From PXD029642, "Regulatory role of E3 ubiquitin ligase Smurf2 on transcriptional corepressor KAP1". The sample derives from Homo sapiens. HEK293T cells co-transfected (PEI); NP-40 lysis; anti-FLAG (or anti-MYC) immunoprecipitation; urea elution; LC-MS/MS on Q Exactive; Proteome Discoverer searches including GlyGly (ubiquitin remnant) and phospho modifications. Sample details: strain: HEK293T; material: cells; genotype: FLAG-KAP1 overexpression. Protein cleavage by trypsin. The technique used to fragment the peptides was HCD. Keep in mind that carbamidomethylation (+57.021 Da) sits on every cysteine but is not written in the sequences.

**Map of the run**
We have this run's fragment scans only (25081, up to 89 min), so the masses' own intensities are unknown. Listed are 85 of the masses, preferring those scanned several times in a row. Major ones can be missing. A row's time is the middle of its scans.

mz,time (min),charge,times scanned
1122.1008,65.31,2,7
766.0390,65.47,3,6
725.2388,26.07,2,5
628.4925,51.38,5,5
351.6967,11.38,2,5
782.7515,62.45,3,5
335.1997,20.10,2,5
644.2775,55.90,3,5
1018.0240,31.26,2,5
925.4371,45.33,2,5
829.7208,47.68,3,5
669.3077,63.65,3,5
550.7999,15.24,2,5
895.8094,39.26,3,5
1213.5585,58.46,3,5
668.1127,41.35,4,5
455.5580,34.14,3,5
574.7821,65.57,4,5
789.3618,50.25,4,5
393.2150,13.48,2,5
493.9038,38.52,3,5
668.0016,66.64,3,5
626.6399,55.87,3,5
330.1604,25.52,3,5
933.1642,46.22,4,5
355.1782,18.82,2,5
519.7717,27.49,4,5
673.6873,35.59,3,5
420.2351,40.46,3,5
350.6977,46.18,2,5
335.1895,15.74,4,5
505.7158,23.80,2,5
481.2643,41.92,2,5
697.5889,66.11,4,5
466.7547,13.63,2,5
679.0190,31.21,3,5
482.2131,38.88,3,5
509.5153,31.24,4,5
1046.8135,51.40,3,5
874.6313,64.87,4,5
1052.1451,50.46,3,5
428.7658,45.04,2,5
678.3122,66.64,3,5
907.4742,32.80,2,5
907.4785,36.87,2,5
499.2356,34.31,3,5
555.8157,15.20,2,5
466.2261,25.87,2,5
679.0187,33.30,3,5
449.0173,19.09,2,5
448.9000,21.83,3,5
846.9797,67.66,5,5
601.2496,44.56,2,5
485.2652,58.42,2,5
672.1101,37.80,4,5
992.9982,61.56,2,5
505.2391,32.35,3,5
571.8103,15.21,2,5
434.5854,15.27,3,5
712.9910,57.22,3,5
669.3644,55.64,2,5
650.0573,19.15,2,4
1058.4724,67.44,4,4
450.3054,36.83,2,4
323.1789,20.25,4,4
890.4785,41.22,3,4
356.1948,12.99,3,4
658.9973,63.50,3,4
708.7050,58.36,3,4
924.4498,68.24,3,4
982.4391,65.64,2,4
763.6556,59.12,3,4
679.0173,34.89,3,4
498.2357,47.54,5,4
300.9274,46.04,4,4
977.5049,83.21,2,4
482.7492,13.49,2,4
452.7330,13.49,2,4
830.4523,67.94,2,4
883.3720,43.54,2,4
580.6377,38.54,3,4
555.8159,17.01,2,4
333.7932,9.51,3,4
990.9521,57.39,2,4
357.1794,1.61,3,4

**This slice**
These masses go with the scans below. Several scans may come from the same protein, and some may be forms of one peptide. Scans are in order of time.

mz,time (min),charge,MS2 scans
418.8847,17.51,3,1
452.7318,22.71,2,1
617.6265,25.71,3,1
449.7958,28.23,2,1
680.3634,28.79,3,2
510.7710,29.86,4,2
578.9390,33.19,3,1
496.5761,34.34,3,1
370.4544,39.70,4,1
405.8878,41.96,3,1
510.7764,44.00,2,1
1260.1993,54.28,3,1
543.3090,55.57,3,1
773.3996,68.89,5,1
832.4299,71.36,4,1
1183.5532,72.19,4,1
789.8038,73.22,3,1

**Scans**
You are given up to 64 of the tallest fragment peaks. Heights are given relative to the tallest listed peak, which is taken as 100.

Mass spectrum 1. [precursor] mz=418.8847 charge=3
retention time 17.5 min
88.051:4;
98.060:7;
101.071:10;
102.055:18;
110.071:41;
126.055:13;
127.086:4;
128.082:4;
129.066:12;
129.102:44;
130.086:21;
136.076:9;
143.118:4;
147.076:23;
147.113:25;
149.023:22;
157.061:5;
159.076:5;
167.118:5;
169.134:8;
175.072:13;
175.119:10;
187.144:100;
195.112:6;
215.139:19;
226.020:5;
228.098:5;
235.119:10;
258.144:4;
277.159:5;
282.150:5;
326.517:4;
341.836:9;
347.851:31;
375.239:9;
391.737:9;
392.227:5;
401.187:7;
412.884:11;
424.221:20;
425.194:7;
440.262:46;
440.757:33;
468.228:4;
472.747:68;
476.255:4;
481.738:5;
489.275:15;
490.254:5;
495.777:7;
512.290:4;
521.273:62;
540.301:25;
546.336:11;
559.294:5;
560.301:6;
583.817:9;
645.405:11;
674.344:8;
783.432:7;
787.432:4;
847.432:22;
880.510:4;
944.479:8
Identified fragments: 102.055 (imm E); 110.071 (imm H); 129.102 (y1-H2O); 130.086 (y1-NH3); 147.113 (y1); 258.144 (y2-H2O); 282.150 (b5-H2O 2+); 412.884 (precursor-H2O 3+); 425.194 (b8-NH3 2+); 468.228 (b4); 481.738 (b9-NH3 2+); 490.254 (b9 2+); 559.294 (y10 2+); 560.301 (y5); 674.344 (y6); 787.432 (y7)
Matches:
  HSDKLNGNLEK (confidence 99%)

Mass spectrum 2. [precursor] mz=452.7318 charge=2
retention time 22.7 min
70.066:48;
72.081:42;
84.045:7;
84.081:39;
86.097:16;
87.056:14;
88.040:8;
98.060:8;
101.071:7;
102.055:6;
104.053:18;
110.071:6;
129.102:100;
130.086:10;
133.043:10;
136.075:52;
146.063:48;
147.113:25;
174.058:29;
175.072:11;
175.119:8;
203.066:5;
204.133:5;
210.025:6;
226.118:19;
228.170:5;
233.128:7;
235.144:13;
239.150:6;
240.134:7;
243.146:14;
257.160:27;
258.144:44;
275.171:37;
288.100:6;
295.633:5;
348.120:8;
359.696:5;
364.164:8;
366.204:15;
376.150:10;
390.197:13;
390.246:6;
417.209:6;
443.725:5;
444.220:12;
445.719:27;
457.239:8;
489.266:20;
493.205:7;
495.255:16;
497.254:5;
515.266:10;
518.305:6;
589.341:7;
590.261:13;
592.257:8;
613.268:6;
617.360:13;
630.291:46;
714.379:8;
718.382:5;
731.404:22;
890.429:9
Identified fragments: 72.081 (imm V); 84.045 (imm Q-NH3); 84.081 (imm K-NH3); 87.056 (imm N); 88.040 (imm D); 101.071 (imm Q); 104.053 (imm M); 129.102 (y1-H2O); 130.086 (y1-NH3); 146.063 (a1); 147.113 (y1); 174.058 (b1); 228.170 (internal KV); 243.146 (internal NK); 257.160 (y2-H2O); 258.144 (y2-NH3); 275.171 (y2); 288.100 (b2); 366.204 (y6 2+); 390.197 (y3); 443.725 (precursor-H2O 2+); 444.220 (precursor-NH3 2+); 457.239 (internal NKVD); 489.266 (y4); 497.254 (b4-H2O); 515.266 (b4); 613.268 (b5-NH3); 617.360 (y5); 630.291 (b5); 714.379 (y6-NH3); 731.404 (y6)
Matches:
  [Acetyl]-MNKVDQK (confidence 99%)

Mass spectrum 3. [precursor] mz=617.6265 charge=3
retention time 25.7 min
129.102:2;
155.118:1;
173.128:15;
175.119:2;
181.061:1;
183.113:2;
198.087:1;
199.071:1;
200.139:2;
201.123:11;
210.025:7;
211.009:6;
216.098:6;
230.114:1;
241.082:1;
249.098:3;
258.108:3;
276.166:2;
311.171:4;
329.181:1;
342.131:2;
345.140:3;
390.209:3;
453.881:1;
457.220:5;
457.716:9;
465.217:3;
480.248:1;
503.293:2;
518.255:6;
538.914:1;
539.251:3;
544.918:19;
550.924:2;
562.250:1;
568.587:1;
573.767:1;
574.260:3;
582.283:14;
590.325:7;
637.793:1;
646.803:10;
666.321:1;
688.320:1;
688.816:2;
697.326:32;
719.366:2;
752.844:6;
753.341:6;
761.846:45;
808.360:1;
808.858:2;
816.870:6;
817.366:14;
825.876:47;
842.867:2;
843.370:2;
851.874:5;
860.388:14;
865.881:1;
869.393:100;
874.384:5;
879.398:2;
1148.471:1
Identified fragments: 173.128 (a2); 175.119 (y1); 183.113 (b2-H2O); 198.087 (internal SQ-H2O); 201.123 (b2); 216.098 (internal SQ); 230.114 (internal QE-CO); 258.108 (internal QE); 276.166 (y2); 311.171 (b3-H2O); 329.181 (b3); 345.140 (internal SQE); 390.209 (y3); 503.293 (y4); 518.255 (y8 2+); 550.924 (y13 3+); 573.767 (y9-NH3 2+); 582.283 (y9 2+); 590.325 (y5); 637.793 (y10-H2O 2+); 646.803 (y10 2+); 688.320 (b6); 688.816 (y11-NH3 2+); 697.326 (y11 2+); 719.366 (y6); 752.844 (y12-H2O 2+); 753.341 (y12-NH3 2+); 761.846 (y12 2+); 816.870 (y13-H2O 2+); 817.366 (y13-NH3 2+); 825.876 (y13 2+); 860.388 (y14-H2O 2+); 869.393 (y14 2+); 879.398 (y7)
Matches:
  ISQETEQRCESLNTR (confidence 99%)

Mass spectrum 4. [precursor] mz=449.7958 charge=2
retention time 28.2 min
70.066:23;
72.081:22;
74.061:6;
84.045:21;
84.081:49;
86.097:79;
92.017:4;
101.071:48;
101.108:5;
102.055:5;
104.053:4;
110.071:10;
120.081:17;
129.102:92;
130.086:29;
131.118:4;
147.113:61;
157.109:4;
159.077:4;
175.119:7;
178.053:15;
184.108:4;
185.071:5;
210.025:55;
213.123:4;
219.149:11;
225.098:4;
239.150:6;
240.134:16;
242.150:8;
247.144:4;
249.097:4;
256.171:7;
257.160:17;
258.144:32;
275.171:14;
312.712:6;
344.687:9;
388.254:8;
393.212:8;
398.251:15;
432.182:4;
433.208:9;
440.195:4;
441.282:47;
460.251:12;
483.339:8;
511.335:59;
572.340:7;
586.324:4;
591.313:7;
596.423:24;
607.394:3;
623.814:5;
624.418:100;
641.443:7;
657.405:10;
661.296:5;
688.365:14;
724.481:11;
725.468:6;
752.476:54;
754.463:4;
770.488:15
Identified fragments: 84.045 (imm Q-NH3); 84.081 (imm K-NH3); 86.097 (imm L/I); 101.071 (imm Q); 101.108 (imm K); 129.102 (y1-H2O); 130.086 (y1-NH3); 147.113 (y1); 242.150 (internal QL); 256.171 (b4 2+); 257.160 (y2-H2O); 258.144 (y2-NH3); 275.171 (y2); 312.712 (b5 2+); 388.254 (y3); 398.251 (b3); 441.282 (precursor-NH3 2+); 483.339 (a4); 511.335 (b4); 596.423 (a5); 607.394 (b5-NH3); 624.418 (b5); 724.481 (a6); 752.476 (b6)
Matches:
  RQLLLQK (confidence 90%)

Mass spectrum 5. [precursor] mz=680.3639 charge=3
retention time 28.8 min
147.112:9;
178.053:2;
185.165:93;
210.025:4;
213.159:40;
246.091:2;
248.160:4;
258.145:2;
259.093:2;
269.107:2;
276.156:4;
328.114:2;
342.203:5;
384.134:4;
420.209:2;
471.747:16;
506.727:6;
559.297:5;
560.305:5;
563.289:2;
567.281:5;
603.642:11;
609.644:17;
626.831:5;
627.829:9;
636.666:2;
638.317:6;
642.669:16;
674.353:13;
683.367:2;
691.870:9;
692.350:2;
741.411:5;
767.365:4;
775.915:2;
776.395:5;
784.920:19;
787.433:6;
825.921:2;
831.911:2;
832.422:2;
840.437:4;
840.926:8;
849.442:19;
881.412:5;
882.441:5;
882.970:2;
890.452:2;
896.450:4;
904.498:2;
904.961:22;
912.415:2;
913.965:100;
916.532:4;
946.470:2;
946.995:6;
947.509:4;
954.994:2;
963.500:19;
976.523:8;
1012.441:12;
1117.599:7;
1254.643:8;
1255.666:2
Relative to scan 1, the neutral mass is about 784.44 Da heavier. Shared peaks include that scan's y1, y5, y6, y7 and y10 2+.
Identified fragments: 147.112 (y1); 185.165 (a2); 213.159 (b2); 258.145 (y2-H2O); 259.093 (internal EE); 276.156 (y2); 342.203 (b3); 559.297 (y10 2+); 560.305 (y5); 609.644 (y16 3+); 626.831 (b11 2+); 627.829 (y11 2+); 642.669 (y17 3+); 674.353 (y6); 683.367 (b12 2+); 691.870 (y12 2+); 741.411 (y13 2+); 775.915 (y14-H2O 2+); 776.395 (y14-NH3 2+); 784.920 (y14 2+); 787.433 (y7); 825.921 (b15 2+); 840.437 (y15-H2O 2+); 840.926 (y15-NH3 2+); 849.442 (y15 2+); 904.498 (b8-H2O); 904.961 (y16-H2O 2+); 913.965 (y16 2+); 946.995 (b17 2+); 954.994 (y17-NH3 2+); 963.500 (y17 2+); 1117.599 (y10); 1254.643 (y11)
Matches:
  LVEESVKHSDKLNGNLEK (confidence 99%)

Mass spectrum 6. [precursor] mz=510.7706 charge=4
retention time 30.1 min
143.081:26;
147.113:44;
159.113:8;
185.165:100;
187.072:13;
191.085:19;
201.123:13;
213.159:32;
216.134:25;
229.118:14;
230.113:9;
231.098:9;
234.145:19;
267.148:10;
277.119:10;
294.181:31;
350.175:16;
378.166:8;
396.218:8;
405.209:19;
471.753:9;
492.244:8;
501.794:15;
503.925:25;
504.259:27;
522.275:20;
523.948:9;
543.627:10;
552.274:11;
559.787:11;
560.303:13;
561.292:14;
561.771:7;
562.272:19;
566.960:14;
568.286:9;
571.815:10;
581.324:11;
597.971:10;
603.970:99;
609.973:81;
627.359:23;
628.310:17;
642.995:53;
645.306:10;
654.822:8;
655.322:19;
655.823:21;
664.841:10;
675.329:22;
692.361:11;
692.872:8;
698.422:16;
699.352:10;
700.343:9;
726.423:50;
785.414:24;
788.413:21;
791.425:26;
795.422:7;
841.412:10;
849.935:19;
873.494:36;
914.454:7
Compared with scan 5, this peptide measures about 0.98 Da heavier. Shared peaks include that scan's b2, y1 and y5. Moved by the same mass, divided by the ion's charge: that scan's y6 to 675.329, y7 to 788.413, y10 2+ to 559.787, y11 2+ to 628.310, y12 2+ to 692.361.
Identified fragments: 147.113 (y1); 185.165 (a2); 213.159 (b2); 523.948 (y14 3+); 559.787 (y10 2+); 560.303 (y5); 566.960 (y15 3+); 609.973 (y16 3+); 628.310 (y11 2+); 642.995 (y17 3+); 675.329 (y6); 692.361 (y12 2+); 785.414 (y14 2+); 788.413 (y7); 849.935 (y15 2+); 914.454 (y16 2+)
Matches:
  LVEESVKHSDKLN[Deamidated]GNLEK (confidence 85%)
  LVEESVKHSDKLNGN[Deamidated]LEK (confidence 10%)
The doubt is over which residue is modified.

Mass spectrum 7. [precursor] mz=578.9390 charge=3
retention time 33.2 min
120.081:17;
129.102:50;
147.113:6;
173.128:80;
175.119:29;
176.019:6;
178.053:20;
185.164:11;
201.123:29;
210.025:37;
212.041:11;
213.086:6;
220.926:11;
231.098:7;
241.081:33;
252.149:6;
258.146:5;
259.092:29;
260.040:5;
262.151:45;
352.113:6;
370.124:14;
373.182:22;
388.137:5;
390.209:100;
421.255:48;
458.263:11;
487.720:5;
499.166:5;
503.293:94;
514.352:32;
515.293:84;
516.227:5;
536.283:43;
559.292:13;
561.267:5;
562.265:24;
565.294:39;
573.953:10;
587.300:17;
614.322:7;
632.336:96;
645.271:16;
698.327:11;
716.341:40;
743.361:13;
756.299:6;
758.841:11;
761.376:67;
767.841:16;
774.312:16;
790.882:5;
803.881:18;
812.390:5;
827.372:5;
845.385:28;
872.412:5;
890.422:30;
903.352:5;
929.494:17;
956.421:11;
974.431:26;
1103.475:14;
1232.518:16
Identified fragments: 173.128 (a2); 175.119 (y1); 201.123 (b2); 231.098 (internal EE-CO); 241.081 (internal EE-H2O); 252.149 (y4 2+); 258.146 (internal KE); 259.092 (internal EE); 262.151 (y2); 370.124 (internal EEE-H2O); 373.182 (y3-NH3); 388.137 (internal EEE); 390.209 (y3); 458.263 (b4); 487.720 (b8 2+); 503.293 (y4); 516.227 (internal KEEE); 587.300 (b5); 614.322 (y5-H2O); 632.336 (y5); 698.327 (b6-H2O); 716.341 (b6); 743.361 (y6-H2O); 758.841 (y12-H2O 2+); 761.376 (y6); 767.841 (y12 2+); 827.372 (b7-H2O); 845.385 (b7); 872.412 (y7-H2O); 890.422 (y7); 956.421 (b8-H2O); 974.431 (b8); 1103.475 (b9); 1232.518 (b10)
Matches:
  SLKEEEEEEEIQSR (confidence 99%)

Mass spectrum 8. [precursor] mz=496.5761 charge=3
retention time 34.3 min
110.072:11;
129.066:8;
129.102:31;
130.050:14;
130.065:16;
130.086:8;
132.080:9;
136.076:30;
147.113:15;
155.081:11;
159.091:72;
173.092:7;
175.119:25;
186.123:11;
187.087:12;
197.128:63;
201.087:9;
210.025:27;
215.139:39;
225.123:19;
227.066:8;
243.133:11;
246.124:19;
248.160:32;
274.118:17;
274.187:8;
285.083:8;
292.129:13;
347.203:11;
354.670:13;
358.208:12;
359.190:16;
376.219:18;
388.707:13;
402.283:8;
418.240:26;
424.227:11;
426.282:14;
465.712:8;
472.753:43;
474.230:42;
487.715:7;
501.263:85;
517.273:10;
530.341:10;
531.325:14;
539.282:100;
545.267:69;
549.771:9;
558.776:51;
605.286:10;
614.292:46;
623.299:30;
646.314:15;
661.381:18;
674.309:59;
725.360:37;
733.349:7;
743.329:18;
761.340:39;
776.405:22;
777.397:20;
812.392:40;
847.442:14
Identified fragments: 175.119 (y1); 215.139 (a2); 225.123 (b2-H2O); 243.133 (b2); 274.187 (y2); 388.707 (y6 2+); 402.283 (y3); 424.227 (y7 2+); 472.753 (y8 2+); 501.263 (y9 2+); 530.341 (y4); 549.771 (y10-H2O 2+); 558.776 (y10 2+); 614.292 (y11-H2O 2+); 623.299 (y11 2+); 661.381 (y5); 776.405 (y6); 847.442 (y7)
Matches:
  ELEDGPADMQKVR (confidence 99%)

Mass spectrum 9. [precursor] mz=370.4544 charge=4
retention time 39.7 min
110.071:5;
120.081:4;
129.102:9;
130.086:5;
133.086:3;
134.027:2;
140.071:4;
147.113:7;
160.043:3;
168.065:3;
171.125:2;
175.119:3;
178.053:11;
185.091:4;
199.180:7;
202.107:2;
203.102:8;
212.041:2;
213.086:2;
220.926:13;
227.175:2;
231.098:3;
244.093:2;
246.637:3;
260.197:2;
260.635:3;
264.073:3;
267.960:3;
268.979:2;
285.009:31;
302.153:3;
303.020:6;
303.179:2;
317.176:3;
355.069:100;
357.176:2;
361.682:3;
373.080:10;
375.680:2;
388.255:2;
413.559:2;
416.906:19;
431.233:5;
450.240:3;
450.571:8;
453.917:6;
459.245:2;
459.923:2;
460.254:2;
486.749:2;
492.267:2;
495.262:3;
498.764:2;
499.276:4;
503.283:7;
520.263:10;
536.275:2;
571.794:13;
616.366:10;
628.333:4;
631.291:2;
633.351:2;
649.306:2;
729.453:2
Identified fragments: 110.071 (imm H); 129.102 (y1-H2O); 130.086 (y1-NH3); 147.113 (y1); 203.102 (a2); 213.086 (b2-H2O); 231.098 (b2); 260.197 (y2); 375.680 (b6 2+); 388.255 (y3); 416.906 (y10 3+); 459.923 (y11 3+); 460.254 (y11 3+ isotope); 503.283 (y4); 616.366 (y5); 729.453 (y6)
Matches:
  TEPREHLLDQLK (confidence 99%)

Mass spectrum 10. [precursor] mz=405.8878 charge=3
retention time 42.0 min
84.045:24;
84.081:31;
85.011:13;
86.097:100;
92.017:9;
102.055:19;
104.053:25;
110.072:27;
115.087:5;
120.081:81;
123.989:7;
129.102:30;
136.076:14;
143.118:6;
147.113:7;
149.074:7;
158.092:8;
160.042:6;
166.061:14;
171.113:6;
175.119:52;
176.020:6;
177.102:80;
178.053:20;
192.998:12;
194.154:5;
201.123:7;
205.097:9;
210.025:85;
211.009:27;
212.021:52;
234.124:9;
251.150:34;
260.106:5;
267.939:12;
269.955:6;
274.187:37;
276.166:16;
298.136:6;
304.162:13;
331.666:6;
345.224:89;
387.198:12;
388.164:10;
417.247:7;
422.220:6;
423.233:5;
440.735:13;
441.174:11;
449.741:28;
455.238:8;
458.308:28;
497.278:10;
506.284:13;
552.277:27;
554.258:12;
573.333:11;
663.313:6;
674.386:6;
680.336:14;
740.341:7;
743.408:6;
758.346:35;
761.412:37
Identified fragments: 86.097 (imm L/I); 110.072 (imm H); 120.081 (imm F); 143.118 (internal AV-CO); 158.092 (y1-NH3); 171.113 (internal AV); 175.119 (y1); 177.102 (a2); 205.097 (b2); 251.150 (internal IH); 274.187 (y2); 345.224 (y3); 440.735 (y8-H2O 2+); 441.174 (internal HSTD); 449.741 (y8 2+); 455.238 (b4); 458.308 (y4); 497.278 (y9-H2O 2+); 506.284 (y9 2+); 573.333 (y5); 674.386 (y6); 740.341 (b7-H2O); 743.408 (y7-H2O); 758.346 (b7); 761.412 (y7)
Matches:
  GFIHSTDLAVR (confidence 99%)

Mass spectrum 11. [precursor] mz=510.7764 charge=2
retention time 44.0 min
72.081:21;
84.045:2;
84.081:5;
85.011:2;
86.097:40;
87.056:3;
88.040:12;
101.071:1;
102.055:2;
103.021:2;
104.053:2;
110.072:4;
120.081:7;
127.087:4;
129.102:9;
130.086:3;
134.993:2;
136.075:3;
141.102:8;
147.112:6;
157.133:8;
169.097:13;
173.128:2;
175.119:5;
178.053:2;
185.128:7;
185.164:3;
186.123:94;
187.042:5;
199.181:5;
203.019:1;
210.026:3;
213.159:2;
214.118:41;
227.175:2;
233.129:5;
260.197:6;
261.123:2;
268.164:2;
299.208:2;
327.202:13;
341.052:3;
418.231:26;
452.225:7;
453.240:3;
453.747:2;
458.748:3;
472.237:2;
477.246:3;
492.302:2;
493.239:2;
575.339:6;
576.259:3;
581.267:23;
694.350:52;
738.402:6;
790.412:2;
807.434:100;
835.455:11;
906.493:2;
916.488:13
Identified fragments: 72.081 (imm V); 84.045 (imm E-H2O); 86.097 (imm L/I); 87.056 (a1); 102.055 (imm E); 136.075 (imm Y); 175.119 (y1); 185.164 (internal VI-CO); 186.123 (a2); 199.181 (internal IL-CO); 213.159 (internal VI); 214.118 (b2); 227.175 (internal IL); 299.208 (a3); 327.202 (b3); 452.225 (y3); 581.267 (y4); 694.350 (y5); 790.412 (y6-NH3); 807.434 (y6)
Matches:
  NVILENYR (confidence 99%)

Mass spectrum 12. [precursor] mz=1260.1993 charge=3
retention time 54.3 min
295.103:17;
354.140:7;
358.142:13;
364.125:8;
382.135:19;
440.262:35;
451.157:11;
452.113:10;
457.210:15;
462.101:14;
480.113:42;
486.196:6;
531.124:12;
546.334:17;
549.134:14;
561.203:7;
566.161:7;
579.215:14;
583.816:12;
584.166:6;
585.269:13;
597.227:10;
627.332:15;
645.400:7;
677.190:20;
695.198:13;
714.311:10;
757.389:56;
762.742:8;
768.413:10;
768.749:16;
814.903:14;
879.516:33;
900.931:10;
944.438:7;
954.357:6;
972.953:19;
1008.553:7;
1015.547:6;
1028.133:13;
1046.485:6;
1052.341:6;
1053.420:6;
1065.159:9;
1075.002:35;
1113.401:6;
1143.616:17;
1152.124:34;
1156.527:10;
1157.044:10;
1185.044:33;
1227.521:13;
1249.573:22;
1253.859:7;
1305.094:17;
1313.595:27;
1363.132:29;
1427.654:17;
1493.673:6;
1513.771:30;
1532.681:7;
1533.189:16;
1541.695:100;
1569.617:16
Identified fragments: -
Matches: not identified

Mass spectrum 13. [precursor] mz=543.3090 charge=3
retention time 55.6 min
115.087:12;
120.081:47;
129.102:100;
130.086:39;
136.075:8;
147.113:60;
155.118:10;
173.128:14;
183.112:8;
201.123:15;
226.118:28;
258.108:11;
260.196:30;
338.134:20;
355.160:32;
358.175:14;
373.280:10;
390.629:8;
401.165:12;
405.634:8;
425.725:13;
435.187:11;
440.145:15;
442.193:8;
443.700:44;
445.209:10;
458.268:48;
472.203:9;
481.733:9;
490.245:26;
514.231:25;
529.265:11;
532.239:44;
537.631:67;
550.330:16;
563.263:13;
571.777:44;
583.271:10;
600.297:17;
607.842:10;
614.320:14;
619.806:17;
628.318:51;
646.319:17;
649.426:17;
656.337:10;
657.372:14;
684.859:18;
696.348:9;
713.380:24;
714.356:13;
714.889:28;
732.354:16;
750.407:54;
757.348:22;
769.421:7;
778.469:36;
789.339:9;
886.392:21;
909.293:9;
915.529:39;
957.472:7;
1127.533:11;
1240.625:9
Identified fragments: 129.102 (y1-H2O); 130.086 (y1-NH3); 136.075 (imm Y); 147.113 (y1); 183.112 (b2-NH3); 260.196 (y2); 373.280 (y3); 401.165 (internal ADVD); 425.725 (b8 2+); 458.268 (y7 2+); 481.733 (b9-NH3 2+); 490.245 (b9 2+); 529.265 (b5); 537.631 (precursor-NH3 3+); 550.330 (y9 2+); 563.263 (b10-NH3 2+); 571.777 (b10 2+); 583.271 (b6-NH3); 600.297 (b6); 607.842 (y10 2+); 619.806 (b11-NH3 2+); 628.318 (b11 2+); 649.426 (y5); 657.372 (y11 2+); 684.859 (b12 2+); 713.380 (b7); 714.889 (y12 2+); 750.407 (y13 2+); 778.469 (y6); 915.529 (y7)
Matches:
  KADVDAIHEYLLLK (confidence 99%)

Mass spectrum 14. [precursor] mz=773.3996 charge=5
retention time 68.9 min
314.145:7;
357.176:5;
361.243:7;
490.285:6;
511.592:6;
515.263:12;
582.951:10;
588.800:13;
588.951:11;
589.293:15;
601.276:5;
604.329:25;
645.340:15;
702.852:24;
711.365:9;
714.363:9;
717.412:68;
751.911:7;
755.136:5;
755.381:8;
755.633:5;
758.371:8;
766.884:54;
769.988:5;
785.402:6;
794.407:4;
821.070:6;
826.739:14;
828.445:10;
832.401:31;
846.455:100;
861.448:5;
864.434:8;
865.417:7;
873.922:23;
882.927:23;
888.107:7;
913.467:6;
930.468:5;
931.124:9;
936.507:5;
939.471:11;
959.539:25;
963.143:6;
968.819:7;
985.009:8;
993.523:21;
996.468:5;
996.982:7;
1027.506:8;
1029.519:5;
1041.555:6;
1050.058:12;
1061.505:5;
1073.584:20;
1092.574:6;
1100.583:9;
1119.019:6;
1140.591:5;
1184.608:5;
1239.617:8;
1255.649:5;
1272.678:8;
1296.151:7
Identified fragments: 314.145 (internal AQN); 357.176 (internal LDQ); 361.243 (y3); 490.285 (y4); 511.592 (b13 3+); 515.263 (b9 2+); 588.800 (b10 2+); 588.951 (b15 3+); 604.329 (y5); 645.340 (b11 2+); 702.852 (b12 2+); 717.412 (y6); 758.371 (b13-NH3 2+); 766.884 (b13 2+); 769.988 (precursor-NH3 5+); 826.739 (b21 3+); 828.445 (y7-H2O); 832.401 (b14 2+); 846.455 (y7); 864.434 (b22 3+); 873.922 (b15-H2O 2+); 882.927 (b15 2+); 888.107 (b23 3+); 930.468 (b16-H2O 2+); 939.471 (b16 2+); 959.539 (y8); 968.819 (b25 3+); 985.009 (y17-NH3 2+); 993.523 (y17 2+); 996.982 (b17 2+); 1029.519 (b9); 1041.555 (y18-NH3 2+); 1050.058 (y18 2+); 1061.505 (b18 2+); 1073.584 (y9); 1100.583 (y19 2+); 1119.019 (b19 2+); 1184.608 (y10-NH3); 1239.617 (b21 2+); 1255.649 (y11-NH3); 1272.678 (y11); 1296.151 (b22 2+)
Matches:
  AAHEKQHNIFLDQMTIDEDKLIAQNLELNETIK (confidence 99%)

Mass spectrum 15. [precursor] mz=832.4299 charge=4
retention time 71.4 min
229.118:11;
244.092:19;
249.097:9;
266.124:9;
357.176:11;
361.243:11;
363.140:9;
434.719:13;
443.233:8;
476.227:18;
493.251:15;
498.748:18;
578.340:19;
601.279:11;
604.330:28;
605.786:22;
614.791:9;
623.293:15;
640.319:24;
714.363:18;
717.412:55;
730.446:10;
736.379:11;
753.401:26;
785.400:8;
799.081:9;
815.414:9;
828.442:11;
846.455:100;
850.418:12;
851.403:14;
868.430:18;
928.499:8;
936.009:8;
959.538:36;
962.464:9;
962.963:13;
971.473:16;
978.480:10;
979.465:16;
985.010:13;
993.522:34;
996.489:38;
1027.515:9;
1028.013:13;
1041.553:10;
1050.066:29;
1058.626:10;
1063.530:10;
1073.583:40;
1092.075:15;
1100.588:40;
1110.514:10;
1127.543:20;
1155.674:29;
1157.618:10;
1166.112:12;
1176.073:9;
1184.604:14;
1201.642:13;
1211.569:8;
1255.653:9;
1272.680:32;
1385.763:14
Against scan 14, the neutral mass is about 536.27 Da lighter. The peaks in common include that scan's y6, y7, y8, y9, y11, y17 2+, y18 2+ and y19 2+. Shifted by that mass, divided by the ion's charge: scan 14's b9 to 493.251 (b4 here), b12 2+ to 434.719 (b7 2+ here), b13 2+ to 498.748 (b8 2+ here), b15 2+ to 614.791 (b10 2+ here), b21 2+ to 971.473 (b16 2+ here).
Identified fragments: 229.118 (internal LD); 244.092 (internal DQ); 249.097 (b2-NH3); 266.124 (b2); 357.176 (internal LDQ); 361.243 (y3); 363.140 (b3-NH3); 434.719 (b7 2+); 476.227 (b4-NH3); 493.251 (b4); 498.748 (b8 2+); 604.330 (y5); 605.786 (b10-H2O 2+); 614.791 (b10 2+); 623.293 (b5-NH3); 640.319 (b5); 717.412 (y6); 736.379 (b6-NH3); 753.401 (b6); 828.442 (y7-H2O); 846.455 (y7); 850.418 (b7-H2O); 851.403 (b7-NH3); 868.430 (b7); 936.009 (y16 2+); 959.538 (y8); 962.464 (b16-H2O 2+); 962.963 (b16-NH3 2+); 971.473 (b16 2+); 978.480 (b8-H2O); 979.465 (b8-NH3); 985.010 (y17-NH3 2+); 993.522 (y17 2+); 996.489 (b8); 1028.013 (b17 2+); 1041.553 (y18-NH3 2+); 1050.066 (y18 2+); 1063.530 (b18 2+); 1073.583 (y9); 1092.075 (y19-NH3 2+); 1100.588 (y19 2+); 1166.112 (y20 2+); 1176.073 (b20-NH3 2+); 1201.642 (y10); 1255.653 (y11-NH3); 1272.680 (y11); 1385.763 (y12)
Matches:
  QHNIFLDQMTIDEDKLIAQNLELNETIK (confidence 99%)

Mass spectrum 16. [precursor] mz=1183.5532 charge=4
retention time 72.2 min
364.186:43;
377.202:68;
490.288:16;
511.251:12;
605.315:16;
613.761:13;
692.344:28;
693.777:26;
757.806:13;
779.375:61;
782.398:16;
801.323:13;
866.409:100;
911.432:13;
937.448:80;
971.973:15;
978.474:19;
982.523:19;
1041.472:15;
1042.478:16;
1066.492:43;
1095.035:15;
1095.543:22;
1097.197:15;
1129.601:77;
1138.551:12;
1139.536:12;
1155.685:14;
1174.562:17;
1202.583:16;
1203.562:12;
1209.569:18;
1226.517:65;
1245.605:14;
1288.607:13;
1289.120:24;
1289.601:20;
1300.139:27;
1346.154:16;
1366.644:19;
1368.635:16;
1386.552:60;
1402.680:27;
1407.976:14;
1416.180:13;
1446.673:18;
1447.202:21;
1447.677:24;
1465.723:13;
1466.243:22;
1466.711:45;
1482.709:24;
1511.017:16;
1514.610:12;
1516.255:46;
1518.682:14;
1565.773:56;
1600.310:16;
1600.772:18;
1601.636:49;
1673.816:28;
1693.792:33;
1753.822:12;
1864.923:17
Identified fragments: 364.186 (b3); 377.202 (y3); 490.288 (y4); 511.251 (b4); 605.315 (y5); 613.761 (y11 2+); 692.344 (y6); 693.777 (y12 2+); 757.806 (y13 2+); 779.375 (y7); 801.323 (y14 2+); 866.409 (y8); 937.448 (y9); 978.474 (b16 2+); 1041.472 (b8); 1042.478 (b17 2+); 1066.492 (y10); 1203.562 (y21 2+); 1209.569 (b10-H2O); 1226.517 (y11); 1289.120 (b21 2+); 1386.552 (y12); 1466.711 (b24 2+); 1511.017 (y38 3+); 1514.610 (y13); 1516.255 (b25 2+); 1565.773 (b26 2+); 1600.310 (b27-H2O 2+); 1600.772 (b27-NH3 2+); 1601.636 (y14)
Matches:
  TVYFSEQWVSSLNEREQELHNLLEVVSQCCEASSSDITEK (confidence 99%)

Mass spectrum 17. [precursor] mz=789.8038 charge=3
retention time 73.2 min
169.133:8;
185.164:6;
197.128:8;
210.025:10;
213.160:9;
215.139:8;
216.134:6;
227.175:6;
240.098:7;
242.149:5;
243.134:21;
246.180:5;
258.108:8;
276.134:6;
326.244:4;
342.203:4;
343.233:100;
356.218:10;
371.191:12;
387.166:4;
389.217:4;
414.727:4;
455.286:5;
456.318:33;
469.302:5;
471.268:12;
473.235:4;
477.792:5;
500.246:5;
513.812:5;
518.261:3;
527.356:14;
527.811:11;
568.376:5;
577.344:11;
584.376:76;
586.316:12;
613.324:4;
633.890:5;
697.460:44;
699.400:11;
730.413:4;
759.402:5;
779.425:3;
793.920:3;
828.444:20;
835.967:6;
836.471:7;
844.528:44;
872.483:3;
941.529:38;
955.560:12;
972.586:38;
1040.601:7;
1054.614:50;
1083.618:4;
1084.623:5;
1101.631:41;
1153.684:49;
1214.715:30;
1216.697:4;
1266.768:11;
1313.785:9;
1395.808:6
Identified fragments: 169.133 (internal PV-CO); 185.164 (internal LV-CO); 197.128 (internal PV); 213.160 (internal LV); 215.139 (internal LE-CO); 216.134 (b2); 227.175 (internal IL); 240.098 (internal EQ-H2O); 242.149 (internal QI); 243.134 (internal LE); 246.180 (y2); 258.108 (internal EQ); 276.134 (internal QF); 326.244 (internal LLV); 342.203 (internal VLE); 343.233 (y3); 356.218 (internal ILE); 371.191 (internal EQI); 389.217 (internal QFL); 414.727 (b7 2+); 455.286 (internal ELLV); 456.318 (y4); 469.302 (internal ILEL); 471.268 (b8 2+); 473.235 (b4); 518.261 (internal LEQF); 527.356 (y5); 527.811 (b9 2+); 577.344 (b10 2+); 584.376 (y6); 586.316 (b5); 633.890 (b11 2+); 697.460 (y7); 699.400 (b6); 828.444 (b7); 835.967 (b14 2+); 836.471 (b14 2+ isotope); 844.528 (y8); 941.529 (b8); 955.560 (y9-NH3); 972.586 (y9); 1054.614 (b9); 1083.618 (y10-H2O); 1101.631 (y10); 1153.684 (b10); 1214.715 (y11); 1266.768 (b11); 1313.785 (y12); 1395.808 (b12)
Matches:
  SKEQILELLVLEQFLGALPVK (confidence 99%)

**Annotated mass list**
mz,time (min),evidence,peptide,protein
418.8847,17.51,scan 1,HSDKLNGNLEK,KIF11
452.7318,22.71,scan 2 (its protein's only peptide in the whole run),[Acetyl]-MNKVDQK,ZNF33B (rests on one peptide)
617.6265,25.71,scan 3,ISQETEQRCESLNTR,KIF11
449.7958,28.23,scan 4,RQLLLQK,DDX41
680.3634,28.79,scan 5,LVEESVKHSDKLNGNLEK,KIF11
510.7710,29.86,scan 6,LVEESVKHSDKLN[Deamidated]GNLEK (site uncertain),KIF11
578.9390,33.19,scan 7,SLKEEEEEEEIQSR,POGK
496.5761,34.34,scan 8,ELEDGPADMQKVR,POGK
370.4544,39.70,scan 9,TEPREHLLDQLK,KIF11
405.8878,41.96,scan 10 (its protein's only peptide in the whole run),GFIHSTDLAVR,ZNF266 (rests on one peptide)
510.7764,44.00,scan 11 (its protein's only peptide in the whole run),NVILENYR,ZNF675 (rests on one peptide)
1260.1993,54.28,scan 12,not assigned,-
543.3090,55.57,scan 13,KADVDAIHEYLLLK,DDX41
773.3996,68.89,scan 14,AAHEKQHNIFLDQMTIDEDKLIAQNLELNETIK,KIF11
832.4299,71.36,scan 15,QHNIFLDQMTIDEDKLIAQNLELNETIK,KIF11
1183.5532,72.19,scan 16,TVYFSEQWVSSLNEREQELHNLLEVVSQCCEASSSDITEK,KIF11
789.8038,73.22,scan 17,SKEQILELLVLEQFLGALPVK,ZNF274

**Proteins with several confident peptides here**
- Scans 1, 3, 5, 6, 9, 14, 15 and 16: 7 peptides of Kinesin-like protein KIF11 (KIF11, P52732). These scans cover residues 793-865, 871-903 and 941-952 of its 1056 residues.
- Scans 4 and 13: 2 peptides of Probable ATP-dependent RNA helicase DDX41 (DDX41, Q9UJV9). These scans cover residues 43-49 and 442-455 of its 622 residues.
- Scans 7 and 8: 2 peptides of Pogo transposable element with KRAB domain (POGK, Q9P215). These scans cover residues 11-37 of its 609 residues.